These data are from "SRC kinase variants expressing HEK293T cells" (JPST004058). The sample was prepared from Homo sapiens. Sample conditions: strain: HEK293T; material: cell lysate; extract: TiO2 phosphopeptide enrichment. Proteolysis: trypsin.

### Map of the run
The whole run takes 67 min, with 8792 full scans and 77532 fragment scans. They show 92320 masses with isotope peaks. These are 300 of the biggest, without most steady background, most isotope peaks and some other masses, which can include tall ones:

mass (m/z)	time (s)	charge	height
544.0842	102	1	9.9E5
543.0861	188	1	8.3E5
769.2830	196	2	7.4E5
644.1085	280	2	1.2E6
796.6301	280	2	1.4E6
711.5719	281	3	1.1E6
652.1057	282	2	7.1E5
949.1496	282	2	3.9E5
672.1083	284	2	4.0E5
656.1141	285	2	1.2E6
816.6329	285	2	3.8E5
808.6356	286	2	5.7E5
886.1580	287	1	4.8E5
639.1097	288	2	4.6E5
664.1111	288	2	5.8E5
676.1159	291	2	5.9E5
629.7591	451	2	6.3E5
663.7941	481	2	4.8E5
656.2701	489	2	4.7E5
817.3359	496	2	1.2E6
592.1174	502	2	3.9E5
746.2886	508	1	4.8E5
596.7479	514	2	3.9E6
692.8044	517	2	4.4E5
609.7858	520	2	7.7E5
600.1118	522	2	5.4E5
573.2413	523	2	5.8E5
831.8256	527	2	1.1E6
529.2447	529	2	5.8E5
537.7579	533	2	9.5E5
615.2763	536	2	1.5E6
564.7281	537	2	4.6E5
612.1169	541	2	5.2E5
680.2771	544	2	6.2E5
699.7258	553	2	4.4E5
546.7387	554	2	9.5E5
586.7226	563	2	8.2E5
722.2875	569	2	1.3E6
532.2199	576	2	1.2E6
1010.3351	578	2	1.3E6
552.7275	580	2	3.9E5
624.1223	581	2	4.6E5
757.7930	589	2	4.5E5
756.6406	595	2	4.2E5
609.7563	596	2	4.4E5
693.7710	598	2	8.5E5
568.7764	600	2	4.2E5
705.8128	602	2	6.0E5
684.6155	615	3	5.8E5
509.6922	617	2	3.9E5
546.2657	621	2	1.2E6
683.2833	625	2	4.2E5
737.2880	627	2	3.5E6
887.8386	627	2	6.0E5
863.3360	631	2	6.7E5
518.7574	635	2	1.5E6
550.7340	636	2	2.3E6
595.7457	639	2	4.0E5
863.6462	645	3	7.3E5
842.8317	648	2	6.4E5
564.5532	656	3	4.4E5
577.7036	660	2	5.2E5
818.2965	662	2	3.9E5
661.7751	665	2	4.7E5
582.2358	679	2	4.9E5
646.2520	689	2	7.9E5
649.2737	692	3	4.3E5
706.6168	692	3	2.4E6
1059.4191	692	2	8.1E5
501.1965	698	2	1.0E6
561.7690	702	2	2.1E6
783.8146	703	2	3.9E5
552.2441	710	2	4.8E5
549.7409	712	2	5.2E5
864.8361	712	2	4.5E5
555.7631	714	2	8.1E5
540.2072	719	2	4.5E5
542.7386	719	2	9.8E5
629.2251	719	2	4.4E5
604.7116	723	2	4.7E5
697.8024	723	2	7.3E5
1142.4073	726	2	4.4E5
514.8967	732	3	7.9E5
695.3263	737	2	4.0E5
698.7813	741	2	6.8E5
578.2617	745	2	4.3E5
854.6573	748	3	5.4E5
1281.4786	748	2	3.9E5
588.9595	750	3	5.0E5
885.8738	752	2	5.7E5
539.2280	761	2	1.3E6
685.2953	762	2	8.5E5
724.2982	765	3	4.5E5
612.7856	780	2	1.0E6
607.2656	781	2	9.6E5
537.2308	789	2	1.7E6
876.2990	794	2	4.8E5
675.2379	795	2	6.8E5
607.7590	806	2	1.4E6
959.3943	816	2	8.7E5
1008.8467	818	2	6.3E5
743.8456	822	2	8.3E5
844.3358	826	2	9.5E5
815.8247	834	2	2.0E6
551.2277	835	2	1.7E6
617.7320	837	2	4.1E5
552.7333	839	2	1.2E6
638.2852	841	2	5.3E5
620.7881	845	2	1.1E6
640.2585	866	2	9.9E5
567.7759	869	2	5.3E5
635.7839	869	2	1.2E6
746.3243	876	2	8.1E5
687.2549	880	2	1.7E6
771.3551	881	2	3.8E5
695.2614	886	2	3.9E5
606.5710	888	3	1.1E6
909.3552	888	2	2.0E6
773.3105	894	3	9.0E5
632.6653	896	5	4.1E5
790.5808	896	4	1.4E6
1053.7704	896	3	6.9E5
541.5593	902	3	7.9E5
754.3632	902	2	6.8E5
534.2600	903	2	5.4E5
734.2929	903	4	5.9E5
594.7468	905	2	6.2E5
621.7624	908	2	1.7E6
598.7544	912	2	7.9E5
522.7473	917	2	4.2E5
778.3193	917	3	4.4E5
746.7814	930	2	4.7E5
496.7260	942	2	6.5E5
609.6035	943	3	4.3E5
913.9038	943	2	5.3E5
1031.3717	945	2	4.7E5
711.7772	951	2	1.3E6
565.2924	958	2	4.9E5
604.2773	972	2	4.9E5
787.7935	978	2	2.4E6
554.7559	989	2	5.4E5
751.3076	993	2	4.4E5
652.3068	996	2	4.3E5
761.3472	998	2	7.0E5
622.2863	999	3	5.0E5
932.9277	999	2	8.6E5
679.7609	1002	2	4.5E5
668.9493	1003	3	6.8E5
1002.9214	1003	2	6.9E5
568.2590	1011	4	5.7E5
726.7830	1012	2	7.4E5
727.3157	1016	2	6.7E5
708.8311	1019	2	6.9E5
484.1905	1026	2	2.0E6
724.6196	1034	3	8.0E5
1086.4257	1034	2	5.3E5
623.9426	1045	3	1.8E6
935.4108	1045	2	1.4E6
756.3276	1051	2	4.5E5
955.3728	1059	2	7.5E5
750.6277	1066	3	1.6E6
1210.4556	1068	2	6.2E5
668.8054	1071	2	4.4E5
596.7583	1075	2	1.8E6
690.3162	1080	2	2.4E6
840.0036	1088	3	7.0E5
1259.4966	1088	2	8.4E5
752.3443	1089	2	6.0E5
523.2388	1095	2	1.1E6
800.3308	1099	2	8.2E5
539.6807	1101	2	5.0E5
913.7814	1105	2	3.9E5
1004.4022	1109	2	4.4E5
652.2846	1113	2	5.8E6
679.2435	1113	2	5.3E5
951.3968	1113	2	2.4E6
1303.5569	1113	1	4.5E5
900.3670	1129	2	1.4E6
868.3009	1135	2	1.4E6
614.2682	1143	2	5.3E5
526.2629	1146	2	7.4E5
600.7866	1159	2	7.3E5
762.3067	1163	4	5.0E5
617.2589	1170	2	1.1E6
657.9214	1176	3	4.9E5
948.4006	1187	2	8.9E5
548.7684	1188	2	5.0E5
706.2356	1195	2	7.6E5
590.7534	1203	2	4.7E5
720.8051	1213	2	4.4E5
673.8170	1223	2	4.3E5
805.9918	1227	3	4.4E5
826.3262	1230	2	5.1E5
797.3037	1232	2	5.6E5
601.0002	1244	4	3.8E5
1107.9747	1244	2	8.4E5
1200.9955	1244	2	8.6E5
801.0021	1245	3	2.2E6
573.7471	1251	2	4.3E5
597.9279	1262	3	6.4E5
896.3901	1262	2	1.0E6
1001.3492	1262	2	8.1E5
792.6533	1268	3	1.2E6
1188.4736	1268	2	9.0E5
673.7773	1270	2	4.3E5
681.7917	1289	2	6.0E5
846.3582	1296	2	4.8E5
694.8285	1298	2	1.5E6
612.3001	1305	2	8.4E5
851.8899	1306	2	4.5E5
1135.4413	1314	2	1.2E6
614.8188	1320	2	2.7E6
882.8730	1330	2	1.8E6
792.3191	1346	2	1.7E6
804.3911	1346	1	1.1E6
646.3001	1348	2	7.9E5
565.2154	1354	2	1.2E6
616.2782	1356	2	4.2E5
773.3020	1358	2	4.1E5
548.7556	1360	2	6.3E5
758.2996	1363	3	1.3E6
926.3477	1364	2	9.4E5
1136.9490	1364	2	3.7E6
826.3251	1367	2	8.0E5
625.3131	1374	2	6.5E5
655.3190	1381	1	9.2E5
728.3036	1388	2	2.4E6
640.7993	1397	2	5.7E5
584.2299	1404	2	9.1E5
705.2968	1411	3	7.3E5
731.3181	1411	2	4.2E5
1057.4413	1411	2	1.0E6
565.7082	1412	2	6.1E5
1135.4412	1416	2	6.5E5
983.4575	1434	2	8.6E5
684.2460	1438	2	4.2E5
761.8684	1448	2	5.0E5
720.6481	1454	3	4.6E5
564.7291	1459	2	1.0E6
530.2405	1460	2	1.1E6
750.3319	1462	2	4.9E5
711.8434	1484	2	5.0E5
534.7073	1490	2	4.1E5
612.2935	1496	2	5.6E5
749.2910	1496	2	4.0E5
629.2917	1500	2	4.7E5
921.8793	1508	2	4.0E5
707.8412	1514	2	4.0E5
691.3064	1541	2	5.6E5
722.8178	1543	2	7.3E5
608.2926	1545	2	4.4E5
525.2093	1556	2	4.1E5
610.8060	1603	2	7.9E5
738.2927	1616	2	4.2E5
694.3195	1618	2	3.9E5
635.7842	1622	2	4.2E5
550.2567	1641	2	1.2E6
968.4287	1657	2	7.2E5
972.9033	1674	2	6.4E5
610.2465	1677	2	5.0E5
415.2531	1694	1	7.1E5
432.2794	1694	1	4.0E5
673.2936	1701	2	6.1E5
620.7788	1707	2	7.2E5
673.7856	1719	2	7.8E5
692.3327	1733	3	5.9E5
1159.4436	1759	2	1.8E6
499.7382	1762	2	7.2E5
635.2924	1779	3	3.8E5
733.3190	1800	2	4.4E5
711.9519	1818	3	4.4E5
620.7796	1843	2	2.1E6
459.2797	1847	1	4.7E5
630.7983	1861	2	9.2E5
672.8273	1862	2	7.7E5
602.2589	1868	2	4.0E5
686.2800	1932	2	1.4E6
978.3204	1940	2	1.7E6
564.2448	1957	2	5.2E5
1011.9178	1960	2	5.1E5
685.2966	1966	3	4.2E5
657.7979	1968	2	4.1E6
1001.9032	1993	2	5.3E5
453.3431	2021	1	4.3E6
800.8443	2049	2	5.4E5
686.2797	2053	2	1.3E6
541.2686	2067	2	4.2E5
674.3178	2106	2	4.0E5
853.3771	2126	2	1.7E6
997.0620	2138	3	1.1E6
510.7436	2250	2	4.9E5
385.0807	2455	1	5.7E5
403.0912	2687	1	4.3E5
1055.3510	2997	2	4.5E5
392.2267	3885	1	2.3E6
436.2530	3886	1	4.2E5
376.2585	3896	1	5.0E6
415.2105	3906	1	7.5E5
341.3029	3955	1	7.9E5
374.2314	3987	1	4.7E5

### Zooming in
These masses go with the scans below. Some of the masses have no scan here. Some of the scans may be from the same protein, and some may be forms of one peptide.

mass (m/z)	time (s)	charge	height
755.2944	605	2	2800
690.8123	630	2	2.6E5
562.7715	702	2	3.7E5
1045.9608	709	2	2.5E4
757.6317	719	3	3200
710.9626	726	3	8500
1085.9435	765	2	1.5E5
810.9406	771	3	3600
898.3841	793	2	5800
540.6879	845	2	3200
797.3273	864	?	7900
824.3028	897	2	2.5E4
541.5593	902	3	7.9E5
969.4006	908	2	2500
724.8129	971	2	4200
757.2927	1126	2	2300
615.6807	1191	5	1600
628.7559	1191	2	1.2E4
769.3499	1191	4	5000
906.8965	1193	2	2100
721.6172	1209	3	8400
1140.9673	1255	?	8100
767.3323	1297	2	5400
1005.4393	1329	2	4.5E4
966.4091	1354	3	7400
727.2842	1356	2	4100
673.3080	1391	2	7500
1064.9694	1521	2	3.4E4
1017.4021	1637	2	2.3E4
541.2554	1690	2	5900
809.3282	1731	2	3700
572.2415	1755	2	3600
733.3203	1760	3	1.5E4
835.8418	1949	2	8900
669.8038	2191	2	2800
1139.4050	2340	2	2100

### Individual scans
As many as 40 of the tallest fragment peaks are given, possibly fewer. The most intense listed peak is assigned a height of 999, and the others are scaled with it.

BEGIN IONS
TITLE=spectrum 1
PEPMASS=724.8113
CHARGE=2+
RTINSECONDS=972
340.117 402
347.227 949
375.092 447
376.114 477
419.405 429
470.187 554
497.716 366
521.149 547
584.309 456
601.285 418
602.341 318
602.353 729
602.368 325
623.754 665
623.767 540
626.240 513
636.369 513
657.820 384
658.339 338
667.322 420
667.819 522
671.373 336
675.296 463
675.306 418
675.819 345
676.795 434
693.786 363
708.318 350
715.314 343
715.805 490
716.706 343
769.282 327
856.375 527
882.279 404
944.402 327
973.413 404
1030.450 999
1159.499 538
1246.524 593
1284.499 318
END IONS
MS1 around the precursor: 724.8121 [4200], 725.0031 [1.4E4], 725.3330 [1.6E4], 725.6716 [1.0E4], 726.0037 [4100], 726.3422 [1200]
Assigned peaks:
347.227: y3+
602.353: y6+
856.375: y8+
1030.450: y10+
1159.499: y11+
1246.524: y12+
623.767: y12++
671.373: y7-H3PO4+
1284.499: b13-H2O+
675.819: p-H3PO4++
715.805: p-H2O++
Peptide call: TTSESSSS(ph)PSASLK (85%); TTSESSS(ph)SPSASLK (5%)
The fragments leave the site open.
Protein: Integrator complex subunit 12 (INTS12, Q96CB8)

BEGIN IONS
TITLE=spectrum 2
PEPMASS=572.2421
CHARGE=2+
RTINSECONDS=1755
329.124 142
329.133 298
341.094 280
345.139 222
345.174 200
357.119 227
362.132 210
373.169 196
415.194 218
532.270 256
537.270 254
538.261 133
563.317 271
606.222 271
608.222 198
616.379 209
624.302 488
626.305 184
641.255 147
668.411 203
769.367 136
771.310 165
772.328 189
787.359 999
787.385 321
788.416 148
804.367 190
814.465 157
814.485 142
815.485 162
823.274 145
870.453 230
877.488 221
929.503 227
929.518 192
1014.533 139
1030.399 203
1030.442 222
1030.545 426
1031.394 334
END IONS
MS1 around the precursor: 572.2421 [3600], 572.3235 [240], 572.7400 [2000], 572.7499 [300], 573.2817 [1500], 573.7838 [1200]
Assigned peaks:
537.270: y4+
624.302: y5+
787.359: y6+
1030.399: y7+
357.119: b2+
373.169: y3-NH3+
329.124: a2+
Peptide call: LY(ph)YSFQDK (99%)
Protein: Serine/threonine-protein kinase LATS1 (LATS1, O95835) (or a close relative)

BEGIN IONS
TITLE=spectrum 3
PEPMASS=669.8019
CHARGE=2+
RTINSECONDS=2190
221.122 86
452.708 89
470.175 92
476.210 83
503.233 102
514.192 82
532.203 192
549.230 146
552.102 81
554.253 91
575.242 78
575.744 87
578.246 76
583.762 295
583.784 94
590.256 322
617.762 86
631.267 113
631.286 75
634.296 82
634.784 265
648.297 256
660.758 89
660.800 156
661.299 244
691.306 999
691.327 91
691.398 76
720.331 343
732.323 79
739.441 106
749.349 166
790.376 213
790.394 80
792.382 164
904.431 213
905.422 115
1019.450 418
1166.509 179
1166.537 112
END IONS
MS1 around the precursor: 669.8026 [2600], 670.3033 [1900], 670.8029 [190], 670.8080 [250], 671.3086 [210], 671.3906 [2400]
Assigned peaks:
503.233: y3+
590.256: y4+
691.306: y5+
790.376: y6+
904.431: y7+
452.708: y7++
1019.450: y8+
1166.509: y9+
583.762: y9++
634.296: y10++
549.230: b5+
648.297: b6+
749.349: b7+
575.242: y9-NH3++
532.203: b5-NH3+
631.267: b6-NH3+
732.323: b7-NH3+
660.800: p-H2O++
661.299: p-NH3++
575.744: y9-NH3++ M+1
Peptide call: ATFDNVTSY(ph)LK (99%)
Protein: tRNA (guanine-N(7)-)-methyltransferase non-catalytic subunit WDR4 (WDR4, P57081)

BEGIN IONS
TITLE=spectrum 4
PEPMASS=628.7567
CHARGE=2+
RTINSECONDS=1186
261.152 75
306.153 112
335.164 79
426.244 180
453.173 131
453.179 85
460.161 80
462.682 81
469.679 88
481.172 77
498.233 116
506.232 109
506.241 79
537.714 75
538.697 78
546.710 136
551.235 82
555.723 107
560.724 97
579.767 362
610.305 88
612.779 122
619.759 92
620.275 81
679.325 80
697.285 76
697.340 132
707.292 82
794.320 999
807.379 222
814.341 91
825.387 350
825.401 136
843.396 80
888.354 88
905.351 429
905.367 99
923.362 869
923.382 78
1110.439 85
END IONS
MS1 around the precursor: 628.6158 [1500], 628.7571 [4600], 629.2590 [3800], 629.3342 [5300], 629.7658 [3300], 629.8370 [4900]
Assigned peaks:
426.244: y4+
707.292: y6+
794.320: y7+
923.362: y8+
825.387: y8-H3PO4+
905.351: y8-H2O+
453.179: y8-H2O++
506.232: y9-H3PO4++
546.710: b9-H2O++
579.767: p-H3PO4++
619.759: p-H2O++
Peptide call: FWESNS(ph)AAHK (98%)
Protein: RRP12-like protein (RRP12, Q5JTH9)

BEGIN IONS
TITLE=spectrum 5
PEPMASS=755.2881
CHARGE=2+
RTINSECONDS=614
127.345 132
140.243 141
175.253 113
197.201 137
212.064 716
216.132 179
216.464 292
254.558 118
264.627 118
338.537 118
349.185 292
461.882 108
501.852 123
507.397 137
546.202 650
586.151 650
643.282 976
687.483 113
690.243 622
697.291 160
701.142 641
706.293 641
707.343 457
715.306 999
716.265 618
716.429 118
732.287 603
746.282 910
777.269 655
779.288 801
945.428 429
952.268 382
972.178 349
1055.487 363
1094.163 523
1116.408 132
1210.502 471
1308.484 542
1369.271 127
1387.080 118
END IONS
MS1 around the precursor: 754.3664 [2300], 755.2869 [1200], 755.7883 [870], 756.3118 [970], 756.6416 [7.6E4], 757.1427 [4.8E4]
Assigned peaks:
349.185: y3+
690.243: y6+
777.269: y7+
1308.484: y13+
1210.502: y13-H3PO4+
716.265: b8-NH3+
706.293: p-H3PO4++
746.282: p-H2O++
Peptide call: NSSC(cam)GGGISSSS(ph)SSR (50%); NSSC(cam)GGGISSS(ph)SSSR (15%); NSSC(cam)GGGISS(ph)SSSSR (10%)
The fragments leave the site open.
Protein: Oxysterol-binding protein-related protein 11 (OSBPL11, Q9BXB4), if the peptide is right

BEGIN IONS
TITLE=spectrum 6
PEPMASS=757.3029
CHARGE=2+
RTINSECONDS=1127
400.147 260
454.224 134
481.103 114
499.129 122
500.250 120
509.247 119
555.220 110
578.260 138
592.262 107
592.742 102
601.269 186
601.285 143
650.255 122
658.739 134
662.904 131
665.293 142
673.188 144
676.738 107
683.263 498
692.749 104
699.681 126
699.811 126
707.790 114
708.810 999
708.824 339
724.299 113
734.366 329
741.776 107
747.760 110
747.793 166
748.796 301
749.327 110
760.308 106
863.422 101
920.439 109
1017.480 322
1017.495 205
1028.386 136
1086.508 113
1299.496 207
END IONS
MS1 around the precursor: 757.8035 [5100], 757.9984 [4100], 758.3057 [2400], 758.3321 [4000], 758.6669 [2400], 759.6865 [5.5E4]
Assigned peaks:
555.220: b4+
748.796: p-NH3++
Peptide call: TPY(ph)LTMEEIT(ph)R (20%); TPY(ph)LT(ph)MEEITR (20%); T(ph)PYLTMEEIT(ph)R (5%); T(ph)PYLT(ph)MEEITR (5%)
The fragments leave the site open.
Protein: Protein THEMIS (THEMIS, Q8N1K5), if the peptide is right

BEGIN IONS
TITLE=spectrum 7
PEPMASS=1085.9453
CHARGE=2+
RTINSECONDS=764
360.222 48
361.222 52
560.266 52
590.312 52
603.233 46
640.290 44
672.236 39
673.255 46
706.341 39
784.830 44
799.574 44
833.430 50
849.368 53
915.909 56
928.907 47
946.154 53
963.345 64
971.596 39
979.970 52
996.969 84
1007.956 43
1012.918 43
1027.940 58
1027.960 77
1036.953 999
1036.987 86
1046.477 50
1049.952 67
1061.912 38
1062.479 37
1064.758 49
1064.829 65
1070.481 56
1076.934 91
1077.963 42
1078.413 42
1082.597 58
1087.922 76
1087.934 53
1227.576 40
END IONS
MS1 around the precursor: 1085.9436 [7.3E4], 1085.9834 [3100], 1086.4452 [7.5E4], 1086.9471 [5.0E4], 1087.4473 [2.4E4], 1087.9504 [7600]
Assigned peaks:
360.222: y3+
590.312: y5+
833.430: y7+
1227.576: y10+
784.830: y13++
963.345: b16++
928.907: y16-H3PO4++
672.236: b6-H3PO4+
1036.953: p-H3PO4++
1076.934: p-H2O++
Peptide call: SEEEQS(ph)SSS(ph)VKKDETNVK (25%); SEEEQSS(ph)SS(ph)VKKDETNVK (15%); SEEEQSSS(ph)S(ph)VKKDETNVK (15%); SEEEQS(ph)S(ph)SSVKKDETNVK (10%)
The fragments leave the site open.
Protein: Heterogeneous nuclear ribonucleoproteins C1/C2 (HNRNPC, P07910), if the peptide is right

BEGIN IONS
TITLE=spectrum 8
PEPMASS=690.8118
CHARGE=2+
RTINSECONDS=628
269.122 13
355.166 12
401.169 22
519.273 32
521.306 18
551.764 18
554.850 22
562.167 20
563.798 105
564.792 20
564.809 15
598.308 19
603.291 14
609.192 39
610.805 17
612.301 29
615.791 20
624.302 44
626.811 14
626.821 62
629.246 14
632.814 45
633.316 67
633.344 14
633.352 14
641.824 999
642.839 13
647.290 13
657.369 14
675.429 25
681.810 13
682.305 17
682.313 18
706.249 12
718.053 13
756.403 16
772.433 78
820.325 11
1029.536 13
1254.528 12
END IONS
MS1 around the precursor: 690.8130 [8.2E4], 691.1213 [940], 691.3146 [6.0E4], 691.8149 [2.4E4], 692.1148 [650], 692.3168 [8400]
Assigned peaks:
519.273: y5+
772.433: y7+
1029.536: y9+
563.798: y10++
647.290: y11++
609.192: b5+
706.249: b6+
657.369: y6-H2O+
598.308: y11-H3PO4++
641.824: p-H3PO4++
681.810: p-H2O++
682.305: p-NH3++
682.313: p-H2O++ M+1
Peptide call: SS(ph)PEQPRPSTSK (98%)
Protein: Protein PML (PML, P29590)

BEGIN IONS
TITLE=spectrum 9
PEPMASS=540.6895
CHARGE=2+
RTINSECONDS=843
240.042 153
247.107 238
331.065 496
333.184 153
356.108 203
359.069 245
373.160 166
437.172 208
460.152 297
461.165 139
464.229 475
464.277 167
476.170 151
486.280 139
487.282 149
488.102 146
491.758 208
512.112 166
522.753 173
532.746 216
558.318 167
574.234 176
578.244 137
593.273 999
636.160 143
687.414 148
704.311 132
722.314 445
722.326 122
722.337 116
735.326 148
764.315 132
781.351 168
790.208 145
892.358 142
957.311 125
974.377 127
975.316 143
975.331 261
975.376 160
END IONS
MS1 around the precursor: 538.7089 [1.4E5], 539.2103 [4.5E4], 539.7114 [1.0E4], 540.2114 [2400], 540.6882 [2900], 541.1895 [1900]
Assigned peaks:
333.184: y3+
464.229: y4+
593.273: y5+
722.314: y6+
359.069: b2+
488.102: b3+
704.311: y6-H2O+
331.065: a2+
Peptide call: DY(ph)EEMASR (99%)
Protein: Protein PML (PML, P29590)

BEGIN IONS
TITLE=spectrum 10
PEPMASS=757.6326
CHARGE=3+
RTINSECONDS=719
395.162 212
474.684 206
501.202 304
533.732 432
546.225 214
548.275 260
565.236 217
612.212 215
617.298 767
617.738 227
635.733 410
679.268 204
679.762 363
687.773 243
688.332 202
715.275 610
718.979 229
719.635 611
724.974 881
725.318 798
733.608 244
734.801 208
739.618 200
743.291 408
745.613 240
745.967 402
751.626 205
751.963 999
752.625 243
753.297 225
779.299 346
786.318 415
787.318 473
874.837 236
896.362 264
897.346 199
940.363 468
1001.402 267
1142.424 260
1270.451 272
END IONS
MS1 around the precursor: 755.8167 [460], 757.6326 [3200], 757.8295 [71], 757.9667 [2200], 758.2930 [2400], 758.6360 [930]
Assigned peaks:
548.275: y6+
715.275: y7+
786.318: y8+
1001.402: y10+
501.202: y10++
565.236: y11++
940.363: b9+
1142.424: b11+
679.268: b13++
743.291: b14++
617.298: y7-H3PO4+
688.332: y8-H3PO4+
896.362: y9-H2O+
897.346: y9-NH3+
724.974: p-H3PO4+++
751.626: p-H2O+++
751.963: p-NH3+++
Peptide call: HLDGEEDGSSDQSQAS(ph)GTTGGR (45%); HLDGEEDGSSDQSQASGT(ph)TGGR (30%); HLDGEEDGSSDQSQASGTT(ph)GGR (15%)
The fragments leave the site open.
Protein: Melanoma-associated antigen D2 (MAGED2, Q9UNF1)

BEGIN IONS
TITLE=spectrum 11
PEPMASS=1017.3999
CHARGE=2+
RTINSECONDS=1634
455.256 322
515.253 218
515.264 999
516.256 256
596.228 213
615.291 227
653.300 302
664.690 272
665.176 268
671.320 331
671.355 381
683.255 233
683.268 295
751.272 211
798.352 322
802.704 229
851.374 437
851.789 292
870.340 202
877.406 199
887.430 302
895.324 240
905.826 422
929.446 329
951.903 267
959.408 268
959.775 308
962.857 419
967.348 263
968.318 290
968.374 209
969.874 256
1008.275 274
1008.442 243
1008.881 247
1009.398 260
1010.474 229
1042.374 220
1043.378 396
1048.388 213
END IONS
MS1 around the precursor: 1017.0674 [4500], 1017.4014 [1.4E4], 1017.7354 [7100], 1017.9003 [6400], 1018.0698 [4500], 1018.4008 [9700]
Assigned peaks:
515.253: y4+
870.340: y7+
1042.374: y9+
455.256: b4+
615.291: b5+
671.320: y6-H3PO4+
751.272: y6-H2O+
895.324: y15-NH3++
1008.881: p-NH3++
Peptide call: LNQVC(cam)FDDDGTSS(ph)PQDR (70%); LNQVC(cam)FDDDGTS(ph)SPQDR (15%); LNQVC(cam)FDDDGT(ph)SSPQDR (5%)
The fragments leave the site open.
Protein: Nuclear pore complex protein Nup93 (NUP93, Q8N1F7)

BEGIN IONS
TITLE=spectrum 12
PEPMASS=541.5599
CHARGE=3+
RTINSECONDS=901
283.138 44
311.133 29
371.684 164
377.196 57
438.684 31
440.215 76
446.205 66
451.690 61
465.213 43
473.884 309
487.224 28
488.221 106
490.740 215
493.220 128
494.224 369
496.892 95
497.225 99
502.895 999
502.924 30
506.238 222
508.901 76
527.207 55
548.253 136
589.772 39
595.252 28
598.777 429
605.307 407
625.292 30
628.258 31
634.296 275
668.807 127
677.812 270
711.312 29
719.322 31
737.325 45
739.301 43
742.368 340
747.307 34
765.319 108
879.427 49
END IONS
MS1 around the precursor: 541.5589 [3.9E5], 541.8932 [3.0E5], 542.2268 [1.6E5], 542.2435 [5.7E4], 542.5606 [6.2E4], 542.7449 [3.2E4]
Assigned peaks:
377.196: y3+
506.238: y4+
605.307: y5+
742.368: y6+
371.684: y6++
879.427: y7+
440.215: y7++
490.740: y8++
548.253: y9++
598.777: y10++
634.296: y11++
589.772: y10-H2O++
625.292: y11-H2O++
668.807: y12-H3PO4++
508.901: p-H3PO4+++
Peptide call: STS(ph)ATDTHHVEMAR (35%); S(ph)TSATDTHHVEMAR (30%); ST(ph)SATDTHHVEMAR (30%)
The fragments leave the site open.
Protein: Branched-chain alpha-ketoacid dehydrogenase kinase (BCKDK, O14874)

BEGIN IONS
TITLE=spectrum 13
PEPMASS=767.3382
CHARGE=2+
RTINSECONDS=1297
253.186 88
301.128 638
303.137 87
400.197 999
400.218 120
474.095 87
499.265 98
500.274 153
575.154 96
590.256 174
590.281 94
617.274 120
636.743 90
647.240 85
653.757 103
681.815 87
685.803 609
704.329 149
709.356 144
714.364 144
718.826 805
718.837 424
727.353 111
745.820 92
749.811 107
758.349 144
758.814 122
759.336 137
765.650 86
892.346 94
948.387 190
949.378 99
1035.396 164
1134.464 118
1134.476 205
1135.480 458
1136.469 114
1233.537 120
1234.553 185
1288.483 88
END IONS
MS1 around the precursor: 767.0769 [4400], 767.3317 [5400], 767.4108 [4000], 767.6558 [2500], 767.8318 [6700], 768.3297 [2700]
Assigned peaks:
590.256: y4+
1035.396: y9+
1134.476: y10+
1233.537: y11+
617.274: y11++
685.803: y12++
301.128: b2+
400.197: b3+
499.265: b4+
714.364: b7+
1288.483: b11+
758.814: p-NH3++
Peptide call: YHVVSGADDY(ph)TVK (99%)
Protein: U3 small nucleolar RNA-associated protein 15 homolog (UTP15, Q8TED0)

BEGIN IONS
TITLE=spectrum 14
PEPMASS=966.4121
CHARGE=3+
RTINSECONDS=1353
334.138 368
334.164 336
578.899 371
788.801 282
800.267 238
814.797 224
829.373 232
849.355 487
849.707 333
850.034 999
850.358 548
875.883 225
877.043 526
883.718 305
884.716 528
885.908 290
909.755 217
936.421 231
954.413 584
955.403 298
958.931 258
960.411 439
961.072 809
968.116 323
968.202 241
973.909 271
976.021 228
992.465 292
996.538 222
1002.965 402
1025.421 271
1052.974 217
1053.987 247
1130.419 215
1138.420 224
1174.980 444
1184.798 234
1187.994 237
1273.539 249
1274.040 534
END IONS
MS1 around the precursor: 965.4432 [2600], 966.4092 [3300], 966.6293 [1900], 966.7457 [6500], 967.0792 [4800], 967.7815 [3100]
Assigned peaks:
936.421: y8+
1052.974: y20++
1273.539: y23++
849.355: y23+++
788.801: b14++
829.373: y15-NH3++
334.138: b3-H2O+
1138.420: b21-NH3++
960.411: p-H2O+++
1274.040: y23++ M+1
Peptide call: YSTPTY(ph)TGGQSESHVQSASEDTVTER (55%)
Protein: tRNA (guanine(27)-N(2))-dimethyltransferase (TRMT1L, Q7Z2T5), if the peptide is right

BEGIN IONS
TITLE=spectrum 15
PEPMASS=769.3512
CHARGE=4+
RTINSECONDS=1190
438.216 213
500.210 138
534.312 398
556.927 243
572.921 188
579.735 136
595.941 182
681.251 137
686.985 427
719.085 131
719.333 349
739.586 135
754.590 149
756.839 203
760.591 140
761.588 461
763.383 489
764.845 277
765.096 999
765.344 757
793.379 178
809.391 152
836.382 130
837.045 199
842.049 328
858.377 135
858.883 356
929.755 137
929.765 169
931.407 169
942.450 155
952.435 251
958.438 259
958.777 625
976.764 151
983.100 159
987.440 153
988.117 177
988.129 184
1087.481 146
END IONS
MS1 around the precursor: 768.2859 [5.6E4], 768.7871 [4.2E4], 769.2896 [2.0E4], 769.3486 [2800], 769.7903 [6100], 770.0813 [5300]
Assigned peaks:
534.312: y4+
763.383: y6+
858.377: y14++
686.985: y18+++
842.049: y23+++
958.438: y26+++
719.085: y26++++
987.440: y27+++
1087.481: b11+
942.450: b19++
976.764: b27+++
500.210: b10-NH3++
764.845: p-H2O++++
765.096: p-NH3++++
719.333: y26++++ M+1
765.344: p-NH3++++ M+1
958.777: y26+++ M+1
Peptide call: NSSYVHGGVDASGKPQEAVY(ph)GQNDIHHK (90%)
Protein: Ras GTPase-activating protein-binding protein 2 (G3BP2, Q9UN86)

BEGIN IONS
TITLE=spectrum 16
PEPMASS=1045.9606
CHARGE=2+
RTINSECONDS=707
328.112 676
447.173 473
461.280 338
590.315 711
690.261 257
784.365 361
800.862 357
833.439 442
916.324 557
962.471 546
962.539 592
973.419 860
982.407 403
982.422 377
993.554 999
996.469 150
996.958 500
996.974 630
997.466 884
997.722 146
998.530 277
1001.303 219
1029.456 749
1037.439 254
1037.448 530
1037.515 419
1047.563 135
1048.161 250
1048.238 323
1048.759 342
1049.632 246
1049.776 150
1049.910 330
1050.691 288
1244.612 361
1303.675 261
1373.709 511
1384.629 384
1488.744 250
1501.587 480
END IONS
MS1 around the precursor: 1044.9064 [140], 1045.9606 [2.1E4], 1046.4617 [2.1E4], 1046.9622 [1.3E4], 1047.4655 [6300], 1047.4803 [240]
Assigned peaks:
461.280: y4+
590.315: y5+
833.439: y7+
690.261: b6+
1501.587: b13+
1303.675: y12-H3PO4+
1384.629: y12-NH3+
328.112: b3-H2O+
996.974: p-H3PO4++
1037.448: p-NH3++
Peptide call: SEEEQSSSS(ph)VKKDETNVK (35%); SEEEQSSS(ph)SVKKDETNVK (10%); SEEEQSS(ph)SSVKKDETNVK (5%)
The fragments leave the site open.
Protein: Heterogeneous nuclear ribonucleoproteins C1/C2 (HNRNPC, P07910), if the peptide is right

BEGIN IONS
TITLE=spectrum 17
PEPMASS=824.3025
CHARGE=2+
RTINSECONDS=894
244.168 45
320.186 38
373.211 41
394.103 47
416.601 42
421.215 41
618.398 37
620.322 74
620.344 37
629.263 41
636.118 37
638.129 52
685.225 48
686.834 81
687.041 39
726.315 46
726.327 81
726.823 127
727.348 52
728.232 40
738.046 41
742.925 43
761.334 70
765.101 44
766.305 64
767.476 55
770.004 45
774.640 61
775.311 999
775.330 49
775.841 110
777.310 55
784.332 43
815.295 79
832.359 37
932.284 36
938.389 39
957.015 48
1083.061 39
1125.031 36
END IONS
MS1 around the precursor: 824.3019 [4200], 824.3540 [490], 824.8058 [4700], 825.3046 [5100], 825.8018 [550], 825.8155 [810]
Assigned peaks:
620.322: y6+
728.232: b6-H3PO4+
775.311: p-H3PO4++
815.295: p-H2O++
Peptide call: RY(ph)SGS(ph)DSDSISEGK (25%); RY(ph)S(ph)GSDSDSISEGK (10%); RY(ph)SGSDS(ph)DSISEGK (10%); RYS(ph)GS(ph)DSDSISEGK (10%)
The fragments leave the site open.
Protein: Chromodomain-helicase-DNA-binding protein 1 (CHD1, O14646), if the peptide is right

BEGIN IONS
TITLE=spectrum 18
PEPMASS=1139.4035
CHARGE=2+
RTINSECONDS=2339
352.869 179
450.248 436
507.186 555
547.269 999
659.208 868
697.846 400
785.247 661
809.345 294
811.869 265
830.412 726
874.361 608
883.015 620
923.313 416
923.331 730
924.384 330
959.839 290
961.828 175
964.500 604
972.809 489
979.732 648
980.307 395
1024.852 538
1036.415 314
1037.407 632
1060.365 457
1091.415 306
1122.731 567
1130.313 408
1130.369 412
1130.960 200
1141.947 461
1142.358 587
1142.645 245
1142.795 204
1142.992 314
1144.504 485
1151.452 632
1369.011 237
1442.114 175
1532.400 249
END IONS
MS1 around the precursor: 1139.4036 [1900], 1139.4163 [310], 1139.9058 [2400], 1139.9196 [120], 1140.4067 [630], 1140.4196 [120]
Assigned peaks:
450.248: y3+
923.331: y6+
1036.415: y7+
1151.452: y8+
1024.852: y15++
1060.365: y16++
980.307: b9+
547.269: y4-H2O+
Peptide call: SAAEM(ox)YGS(ph)SFDLDY(ph)DFQR (35%); SAAEM(ox)Y(ph)GSSFDLDY(ph)DFQR (25%); SAAEM(ox)YGSS(ph)FDLDY(ph)DFQR (25%)
The fragments leave the site open.
Protein: a variant or close relative of Heterogeneous nuclear ribonucleoproteins C1/C2 (HNRNPC, P07910)

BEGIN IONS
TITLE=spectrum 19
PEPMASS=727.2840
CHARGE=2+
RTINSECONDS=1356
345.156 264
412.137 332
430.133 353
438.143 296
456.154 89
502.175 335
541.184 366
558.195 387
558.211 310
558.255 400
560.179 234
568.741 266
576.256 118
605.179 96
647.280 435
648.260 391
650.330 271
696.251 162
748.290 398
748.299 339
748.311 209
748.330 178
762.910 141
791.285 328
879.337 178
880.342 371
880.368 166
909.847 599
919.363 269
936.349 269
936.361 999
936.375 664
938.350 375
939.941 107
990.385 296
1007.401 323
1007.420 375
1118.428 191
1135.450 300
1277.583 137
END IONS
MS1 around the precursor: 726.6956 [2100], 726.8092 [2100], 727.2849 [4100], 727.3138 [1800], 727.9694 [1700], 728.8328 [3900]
Assigned peaks:
748.299: y6+
879.337: y7+
936.361: y8+
1007.401: y9+
1135.450: y10+
558.211: y4-H2O+
990.385: y9-NH3+
1118.428: y10-NH3+
430.133: b4-NH3+
558.195: b6-NH3+
Peptide call: C(cam)ASQAGMTAY(ph)GTR (95%)
Protein: Calponin-3 (CNN3, Q15417)

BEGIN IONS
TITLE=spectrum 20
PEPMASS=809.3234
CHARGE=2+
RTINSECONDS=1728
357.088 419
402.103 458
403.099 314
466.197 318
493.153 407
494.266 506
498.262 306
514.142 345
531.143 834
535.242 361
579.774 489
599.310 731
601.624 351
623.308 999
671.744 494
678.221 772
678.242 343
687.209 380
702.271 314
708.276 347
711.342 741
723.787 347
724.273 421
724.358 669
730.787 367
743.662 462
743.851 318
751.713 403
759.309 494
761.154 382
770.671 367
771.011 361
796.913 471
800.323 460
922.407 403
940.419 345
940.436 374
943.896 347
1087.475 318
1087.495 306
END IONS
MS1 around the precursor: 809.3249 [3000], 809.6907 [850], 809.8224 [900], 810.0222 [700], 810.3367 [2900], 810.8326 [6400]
Assigned peaks:
494.266: y4+
623.308: y5+
724.358: y6+
940.436: y8+
1087.495: y9+
402.103: b3+
531.143: b4+
678.221: b5+
922.407: y8-H2O+
535.242: y9-H2O++
800.323: p-H2O++
Peptide call: SAY(ph)EFSETESM(ox)LK (98%)
Protein: Leukotriene A-4 hydrolase (LTA4H, P09960)

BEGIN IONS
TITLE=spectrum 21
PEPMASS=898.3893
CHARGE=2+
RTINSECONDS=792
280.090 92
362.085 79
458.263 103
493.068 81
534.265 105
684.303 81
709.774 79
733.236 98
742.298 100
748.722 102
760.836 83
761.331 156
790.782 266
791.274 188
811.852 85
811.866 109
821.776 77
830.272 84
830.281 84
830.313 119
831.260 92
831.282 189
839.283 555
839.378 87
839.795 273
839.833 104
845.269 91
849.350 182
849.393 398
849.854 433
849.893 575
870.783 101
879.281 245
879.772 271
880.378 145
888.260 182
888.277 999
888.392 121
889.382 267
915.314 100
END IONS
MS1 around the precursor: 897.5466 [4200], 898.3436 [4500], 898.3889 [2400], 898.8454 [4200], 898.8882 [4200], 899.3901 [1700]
Assigned peaks:
534.265: y5+
760.836: y15++
849.393: p-H3PO4++
889.382: p-H2O++
849.893: p-H3PO4++ M+1
Peptide call: SSTPGSPT(ph)HVSSGSNASR (25%); SSTPGSPTHVS(ph)SGSNASR (15%); SSTPGS(ph)PTHVSSGSNASR (10%)
The fragments leave the site open.
Protein: HUWE1-associated protein modifying stress responses 1 (HAPSTR1, Q14CZ0), if the peptide is right

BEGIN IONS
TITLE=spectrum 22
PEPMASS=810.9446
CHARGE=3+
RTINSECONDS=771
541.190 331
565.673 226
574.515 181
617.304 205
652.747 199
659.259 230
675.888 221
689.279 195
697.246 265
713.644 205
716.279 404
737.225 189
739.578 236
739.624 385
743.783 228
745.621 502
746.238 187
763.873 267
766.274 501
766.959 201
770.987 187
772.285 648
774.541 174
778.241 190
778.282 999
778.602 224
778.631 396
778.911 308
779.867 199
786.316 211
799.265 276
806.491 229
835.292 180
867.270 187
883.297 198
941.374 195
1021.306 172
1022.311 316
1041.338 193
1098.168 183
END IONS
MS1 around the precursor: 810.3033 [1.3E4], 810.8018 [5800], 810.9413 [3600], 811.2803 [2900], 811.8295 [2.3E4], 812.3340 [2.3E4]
Assigned peaks: nothing assigned
Peptide call: no peptide assigned

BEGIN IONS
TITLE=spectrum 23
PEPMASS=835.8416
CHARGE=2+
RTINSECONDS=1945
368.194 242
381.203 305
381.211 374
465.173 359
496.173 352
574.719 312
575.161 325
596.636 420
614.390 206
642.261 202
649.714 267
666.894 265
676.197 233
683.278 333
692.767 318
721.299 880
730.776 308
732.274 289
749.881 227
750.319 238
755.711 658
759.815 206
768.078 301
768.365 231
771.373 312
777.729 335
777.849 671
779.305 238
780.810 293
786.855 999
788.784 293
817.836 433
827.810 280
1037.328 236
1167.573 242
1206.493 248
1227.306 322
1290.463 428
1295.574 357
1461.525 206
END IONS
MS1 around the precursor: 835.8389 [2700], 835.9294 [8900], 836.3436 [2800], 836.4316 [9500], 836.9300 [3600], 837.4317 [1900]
Assigned peaks:
381.211: y3+
1206.493: y10+
730.776: y12++
779.305: y13++
465.173: b4+
1290.463: b11+
750.319: y7-NH3+
786.855: p-H3PO4++
Peptide call: LPSS(ph)PVY(ph)EDAASFK (55%); LPS(ph)SPVY(ph)EDAASFK (25%)
The fragments leave the site open.
Protein: Src substrate cortactin (CTTN, Q14247), if the peptide is right

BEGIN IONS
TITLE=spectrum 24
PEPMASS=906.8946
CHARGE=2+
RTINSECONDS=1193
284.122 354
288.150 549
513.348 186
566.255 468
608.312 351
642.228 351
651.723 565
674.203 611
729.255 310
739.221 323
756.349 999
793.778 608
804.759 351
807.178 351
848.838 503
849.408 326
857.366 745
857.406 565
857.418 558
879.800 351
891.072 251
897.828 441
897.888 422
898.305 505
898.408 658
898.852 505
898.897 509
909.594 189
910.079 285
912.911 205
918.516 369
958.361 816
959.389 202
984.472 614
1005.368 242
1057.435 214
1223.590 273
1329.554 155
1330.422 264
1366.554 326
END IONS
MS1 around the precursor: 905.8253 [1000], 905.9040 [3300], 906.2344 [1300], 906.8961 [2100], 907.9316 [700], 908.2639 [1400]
Assigned peaks:
642.228: y5+
729.255: y6+
958.361: y8+
1057.435: y9+
1329.554: y12+
284.122: b3+
756.349: b8+
897.888: p-H2O++
Peptide call: GPEVTSQGVQTSS(ph)PAC(cam)K (75%); GPEVTSQGVQTS(ph)SPAC(cam)K (10%)
The fragments leave the site open.
Protein: Ataxin-2 (ATXN2, Q99700)

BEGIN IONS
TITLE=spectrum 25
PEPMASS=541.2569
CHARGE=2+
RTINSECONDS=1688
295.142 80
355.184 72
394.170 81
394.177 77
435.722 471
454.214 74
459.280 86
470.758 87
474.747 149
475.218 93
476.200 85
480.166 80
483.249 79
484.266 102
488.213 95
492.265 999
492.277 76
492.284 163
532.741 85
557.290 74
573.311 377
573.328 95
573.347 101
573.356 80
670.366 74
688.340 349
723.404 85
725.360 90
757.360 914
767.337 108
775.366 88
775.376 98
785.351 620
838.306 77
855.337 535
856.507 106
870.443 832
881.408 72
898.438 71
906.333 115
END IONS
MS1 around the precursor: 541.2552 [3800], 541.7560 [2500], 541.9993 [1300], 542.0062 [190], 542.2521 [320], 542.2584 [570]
Assigned peaks:
573.311: y5+
688.340: y6+
855.337: y7+
394.177: b3+
757.360: y7-H3PO4+
838.306: y7-NH3+
870.443: y8-H3PO4+
435.722: y8-H3PO4++
476.200: y8-NH3++
492.265: p-H3PO4++
532.741: p-NH3++
Peptide call: LLS(ph)DNGINR (99%)
Protein: Bromodomain and PHD finger-containing protein 3 (BRPF3, Q9ULD4)

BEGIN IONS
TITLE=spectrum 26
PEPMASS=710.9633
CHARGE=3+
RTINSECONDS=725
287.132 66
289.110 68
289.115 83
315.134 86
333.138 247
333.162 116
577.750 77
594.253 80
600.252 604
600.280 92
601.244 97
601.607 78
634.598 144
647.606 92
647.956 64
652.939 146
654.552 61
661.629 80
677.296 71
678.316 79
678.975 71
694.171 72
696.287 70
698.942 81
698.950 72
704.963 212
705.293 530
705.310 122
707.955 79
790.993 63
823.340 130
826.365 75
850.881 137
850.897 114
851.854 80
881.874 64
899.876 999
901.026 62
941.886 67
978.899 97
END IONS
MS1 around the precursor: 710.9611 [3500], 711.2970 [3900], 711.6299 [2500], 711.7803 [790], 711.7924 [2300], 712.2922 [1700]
Assigned peaks:
899.876: y17++
978.899: y19++
652.939: y19+++
333.138: b4+
850.881: y17-H3PO4++
941.886: y18-NH3++
315.134: b4-H2O+
678.316: p-H3PO4+++
704.963: p-H2O+++
705.293: p-NH3+++
Peptide call: SSGTPGC(cam)SSGTERPQS(ph)PGSSK (40%); SSGTPGC(cam)SSGTERPQSPGSS(ph)K (5%); SSGTPGC(cam)SSGTERPQSPGS(ph)SK (5%)
The fragments leave the site open.
Protein: Fanconi anemia group M protein (FANCM, Q8IYD8), if the peptide is right

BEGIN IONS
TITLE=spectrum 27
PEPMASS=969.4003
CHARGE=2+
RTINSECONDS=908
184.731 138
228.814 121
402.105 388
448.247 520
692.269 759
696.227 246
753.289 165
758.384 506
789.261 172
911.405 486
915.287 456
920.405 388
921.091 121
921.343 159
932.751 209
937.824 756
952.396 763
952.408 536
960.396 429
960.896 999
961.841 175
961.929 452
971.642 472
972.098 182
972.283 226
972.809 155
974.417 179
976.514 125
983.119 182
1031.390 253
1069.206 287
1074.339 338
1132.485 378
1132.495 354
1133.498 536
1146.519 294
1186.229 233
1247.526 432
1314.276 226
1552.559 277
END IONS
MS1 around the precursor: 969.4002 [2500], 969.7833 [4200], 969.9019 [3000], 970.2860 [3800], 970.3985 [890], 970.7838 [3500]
Assigned peaks:
692.269: y6+
921.343: y8+
1552.559: y14+
1132.495: b11+
1031.390: y9-H2O+
920.405: p-H3PO4++
960.396: p-H2O++
960.896: p-NH3++
402.105: int(GTY(ph))
Peptide call: KTGVAGEDMQDNSGTY(ph)GK (60%)
Protein: Protein kinase C delta type (PRKCD, Q05655), if the peptide is right

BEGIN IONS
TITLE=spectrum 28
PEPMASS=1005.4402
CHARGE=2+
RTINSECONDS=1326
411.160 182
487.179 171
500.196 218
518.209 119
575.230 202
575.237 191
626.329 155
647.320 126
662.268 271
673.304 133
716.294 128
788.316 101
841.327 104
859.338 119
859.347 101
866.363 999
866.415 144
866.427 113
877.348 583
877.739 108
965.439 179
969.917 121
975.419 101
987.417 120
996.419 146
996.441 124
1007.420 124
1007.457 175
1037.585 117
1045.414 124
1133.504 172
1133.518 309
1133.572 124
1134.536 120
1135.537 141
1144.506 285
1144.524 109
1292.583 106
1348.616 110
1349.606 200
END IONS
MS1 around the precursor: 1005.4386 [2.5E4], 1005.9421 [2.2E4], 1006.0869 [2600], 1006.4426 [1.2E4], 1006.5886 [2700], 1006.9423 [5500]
Assigned peaks:
411.160: y3+
866.363: y8+
965.439: y9+
1133.518: y11+
1348.616: y14+
969.917: y20++
518.209: b5+
575.230: b6+
662.268: b7+
877.348: b10+
1144.506: b13+
500.196: b5-H2O+
788.316: b9-H2O+
859.347: b10-H2O+
996.441: p-H2O++
Peptide call: AETSEGSGSAPAVPEASAS(ph)PK (80%); AETSEGSGSAPAVPEAS(ph)ASPK (10%)
The fragments leave the site open.
Protein: Methyl-CpG-binding protein 2 (MECP2, P51608)

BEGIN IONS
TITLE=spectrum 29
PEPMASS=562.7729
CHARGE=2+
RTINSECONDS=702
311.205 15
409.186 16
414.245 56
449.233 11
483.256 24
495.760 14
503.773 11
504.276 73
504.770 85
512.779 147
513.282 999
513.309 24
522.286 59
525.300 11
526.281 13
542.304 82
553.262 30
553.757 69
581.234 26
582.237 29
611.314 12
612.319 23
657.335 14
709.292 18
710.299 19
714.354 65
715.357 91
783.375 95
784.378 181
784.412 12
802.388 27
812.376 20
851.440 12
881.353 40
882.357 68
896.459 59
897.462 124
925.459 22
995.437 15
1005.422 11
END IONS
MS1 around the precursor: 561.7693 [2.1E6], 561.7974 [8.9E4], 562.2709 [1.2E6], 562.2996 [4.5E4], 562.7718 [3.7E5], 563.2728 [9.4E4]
Assigned peaks:
812.376: y6+
925.459: y7+
581.234: b5+
709.292: b6+
414.245: y7-H3PO4++
483.256: b5-H3PO4+
611.314: b6-H3PO4+
Peptide call: AQIT(ph)SQQLR (35%); AQITS(ph)QQLR (25%)
The fragments leave the site open.
Protein: DNA polymerase kappa (POLK, Q9UBT6), if the peptide is right

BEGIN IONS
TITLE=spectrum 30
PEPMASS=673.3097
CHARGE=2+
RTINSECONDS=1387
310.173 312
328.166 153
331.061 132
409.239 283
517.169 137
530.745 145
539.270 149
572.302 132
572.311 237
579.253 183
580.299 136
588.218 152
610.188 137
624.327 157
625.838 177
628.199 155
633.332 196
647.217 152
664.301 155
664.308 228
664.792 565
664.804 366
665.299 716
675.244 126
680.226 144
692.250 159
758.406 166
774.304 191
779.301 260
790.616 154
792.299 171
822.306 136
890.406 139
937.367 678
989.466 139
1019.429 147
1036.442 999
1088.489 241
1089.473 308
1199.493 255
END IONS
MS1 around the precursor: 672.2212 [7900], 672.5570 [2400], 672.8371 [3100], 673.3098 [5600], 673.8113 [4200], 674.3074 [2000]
Assigned peaks:
310.173: y2+
409.239: y3+
572.311: y4+
758.406: y6+
1088.489: y8+
588.218: b4+
675.244: b5+
774.304: b6+
937.367: b7+
1036.442: b8+
1199.493: b9+
1019.429: b8-NH3+
624.327: p-H3PO4++
664.301: p-H2O++
664.792: p-NH3++
517.169: int(SY(ph)SV)
665.299: p-NH3++ M+1
Peptide call: KESY(ph)SVYVYK (98%)
Protein: Histone H2B type F-S (H2BC12L, P57053) (or a close relative)

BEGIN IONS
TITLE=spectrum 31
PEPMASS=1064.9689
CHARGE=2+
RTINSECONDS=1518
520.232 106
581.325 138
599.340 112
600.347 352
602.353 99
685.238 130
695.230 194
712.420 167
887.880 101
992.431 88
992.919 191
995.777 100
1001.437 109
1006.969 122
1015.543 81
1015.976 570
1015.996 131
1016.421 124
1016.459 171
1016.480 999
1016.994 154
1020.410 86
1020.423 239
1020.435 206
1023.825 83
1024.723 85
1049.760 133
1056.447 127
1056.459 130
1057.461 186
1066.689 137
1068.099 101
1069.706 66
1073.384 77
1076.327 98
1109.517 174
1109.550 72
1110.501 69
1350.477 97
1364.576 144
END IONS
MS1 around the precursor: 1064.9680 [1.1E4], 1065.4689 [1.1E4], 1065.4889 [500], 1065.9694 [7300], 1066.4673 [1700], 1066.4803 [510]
Assigned peaks:
520.232: y5+
1020.423: y10+
599.340: b5+
712.420: b6+
1109.517: b9+
581.325: b5-H2O+
1015.976: p-H3PO4++
1056.459: p-NH3++
Peptide call: KLEEVLS(ph)TEGAEENGNSDK (50%); KLEEVLST(ph)EGAEENGNSDK (10%)
The fragments leave the site open.
Protein: Protein phosphatase 1G (PPM1G, O15355), if the peptide is right

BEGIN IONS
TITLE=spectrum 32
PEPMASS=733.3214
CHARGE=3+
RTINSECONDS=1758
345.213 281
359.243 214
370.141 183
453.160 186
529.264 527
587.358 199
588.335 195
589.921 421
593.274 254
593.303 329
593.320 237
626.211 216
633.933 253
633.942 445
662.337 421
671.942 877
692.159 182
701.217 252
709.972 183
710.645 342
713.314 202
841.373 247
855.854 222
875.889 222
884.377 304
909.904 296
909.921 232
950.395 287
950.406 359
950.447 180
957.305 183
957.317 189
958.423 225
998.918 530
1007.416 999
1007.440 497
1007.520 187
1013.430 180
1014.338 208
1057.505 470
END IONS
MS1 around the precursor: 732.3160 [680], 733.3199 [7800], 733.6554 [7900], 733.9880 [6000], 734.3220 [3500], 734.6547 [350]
Assigned peaks:
359.243: y3+
587.358: y5+
1057.505: y9+
529.264: y9++
593.303: y10++
884.377: y14++
1007.416: y16++
855.854: b14++
998.918: y16-NH3++
Peptide call: ALDMSY(ph)DHKPEDEVELAR (70%); ALDMS(ph)YDHKPEDEVELAR (20%)
The fragments leave the site open.
Protein: Protein phosphatase 1G (PPM1G, O15355)

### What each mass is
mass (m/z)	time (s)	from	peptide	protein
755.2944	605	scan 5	NSSC(cam)GGGISSSS(ph)SSR (only a guess)	OSBPL11, if the peptide is right
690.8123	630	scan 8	SS(ph)PEQPRPSTSK	PML
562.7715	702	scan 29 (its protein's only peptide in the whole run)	AQIT(ph)SQQLR (only a guess)	POLK, if the peptide is right (rests on one peptide)
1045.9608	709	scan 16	SEEEQSSSS(ph)VKKDETNVK (only a guess)	HNRNPC, if the peptide is right
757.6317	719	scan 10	HLDGEEDGSSDQSQAS(ph)GTTGGR (site uncertain)	MAGED2
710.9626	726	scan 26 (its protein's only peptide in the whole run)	SSGTPGC(cam)SSGTERPQS(ph)PGSSK (only a guess)	FANCM, if the peptide is right (rests on one peptide)
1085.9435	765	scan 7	SEEEQS(ph)SSS(ph)VKKDETNVK (only a guess)	HNRNPC, if the peptide is right
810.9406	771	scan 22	not assigned	-
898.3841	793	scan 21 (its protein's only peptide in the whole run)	SSTPGSPT(ph)HVSSGSNASR (only a guess)	HAPSTR1, if the peptide is right (rests on one peptide)
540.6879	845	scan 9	DY(ph)EEMASR	PML
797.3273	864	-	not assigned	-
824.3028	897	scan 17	RY(ph)SGS(ph)DSDSISEGK (only a guess)	CHD1, if the peptide is right
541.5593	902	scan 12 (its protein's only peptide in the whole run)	STS(ph)ATDTHHVEMAR (site uncertain)	BCKDK (rests on one peptide)
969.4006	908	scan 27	KTGVAGEDMQDNSGTY(ph)GK (uncertain)	PRKCD, if the peptide is right
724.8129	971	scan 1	TTSESSSS(ph)PSASLK (site uncertain)	INTS12
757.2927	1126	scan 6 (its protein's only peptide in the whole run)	TPY(ph)LTMEEIT(ph)R (only a guess)	THEMIS, if the peptide is right (rests on one peptide)
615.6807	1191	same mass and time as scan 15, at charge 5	NSSYVHGGVDASGKPQEAVY(ph)GQNDIHHK	G3BP2
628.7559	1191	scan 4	FWESNS(ph)AAHK	RRP12
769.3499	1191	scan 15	NSSYVHGGVDASGKPQEAVY(ph)GQNDIHHK	G3BP2
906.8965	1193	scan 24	GPEVTSQGVQTSS(ph)PAC(cam)K (site uncertain)	ATXN2
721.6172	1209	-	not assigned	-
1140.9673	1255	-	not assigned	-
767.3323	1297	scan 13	YHVVSGADDY(ph)TVK	UTP15
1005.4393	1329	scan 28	AETSEGSGSAPAVPEASAS(ph)PK (site uncertain)	MECP2
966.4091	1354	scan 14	YSTPTY(ph)TGGQSESHVQSASEDTVTER (uncertain)	TRMT1L, if the peptide is right
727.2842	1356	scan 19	C(cam)ASQAGMTAY(ph)GTR	CNN3
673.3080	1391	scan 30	KESY(ph)SVYVYK	H2BC12L (or a close relative)
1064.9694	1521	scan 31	KLEEVLS(ph)TEGAEENGNSDK (only a guess)	PPM1G, if the peptide is right
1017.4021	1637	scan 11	LNQVC(cam)FDDDGTSS(ph)PQDR (site uncertain)	NUP93
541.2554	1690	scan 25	LLS(ph)DNGINR	BRPF3
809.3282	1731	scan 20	SAY(ph)EFSETESM(ox)LK	LTA4H
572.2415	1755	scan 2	LY(ph)YSFQDK	LATS1 (or a close relative)
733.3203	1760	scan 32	ALDMSY(ph)DHKPEDEVELAR (site uncertain)	PPM1G
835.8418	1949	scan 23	LPSS(ph)PVY(ph)EDAASFK (uncertain)	CTTN, if the peptide is right
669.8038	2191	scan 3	ATFDNVTSY(ph)LK	WDR4
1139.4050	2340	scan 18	SAAEM(ox)YGS(ph)SFDLDY(ph)DFQR (site uncertain)	a variant or close relative of HNRNPC

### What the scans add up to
- Scans 8 and 9: 2 peptides of Protein PML (PML, P29590). These scans cover residues 308-315 and 504-515 of its 882 residues.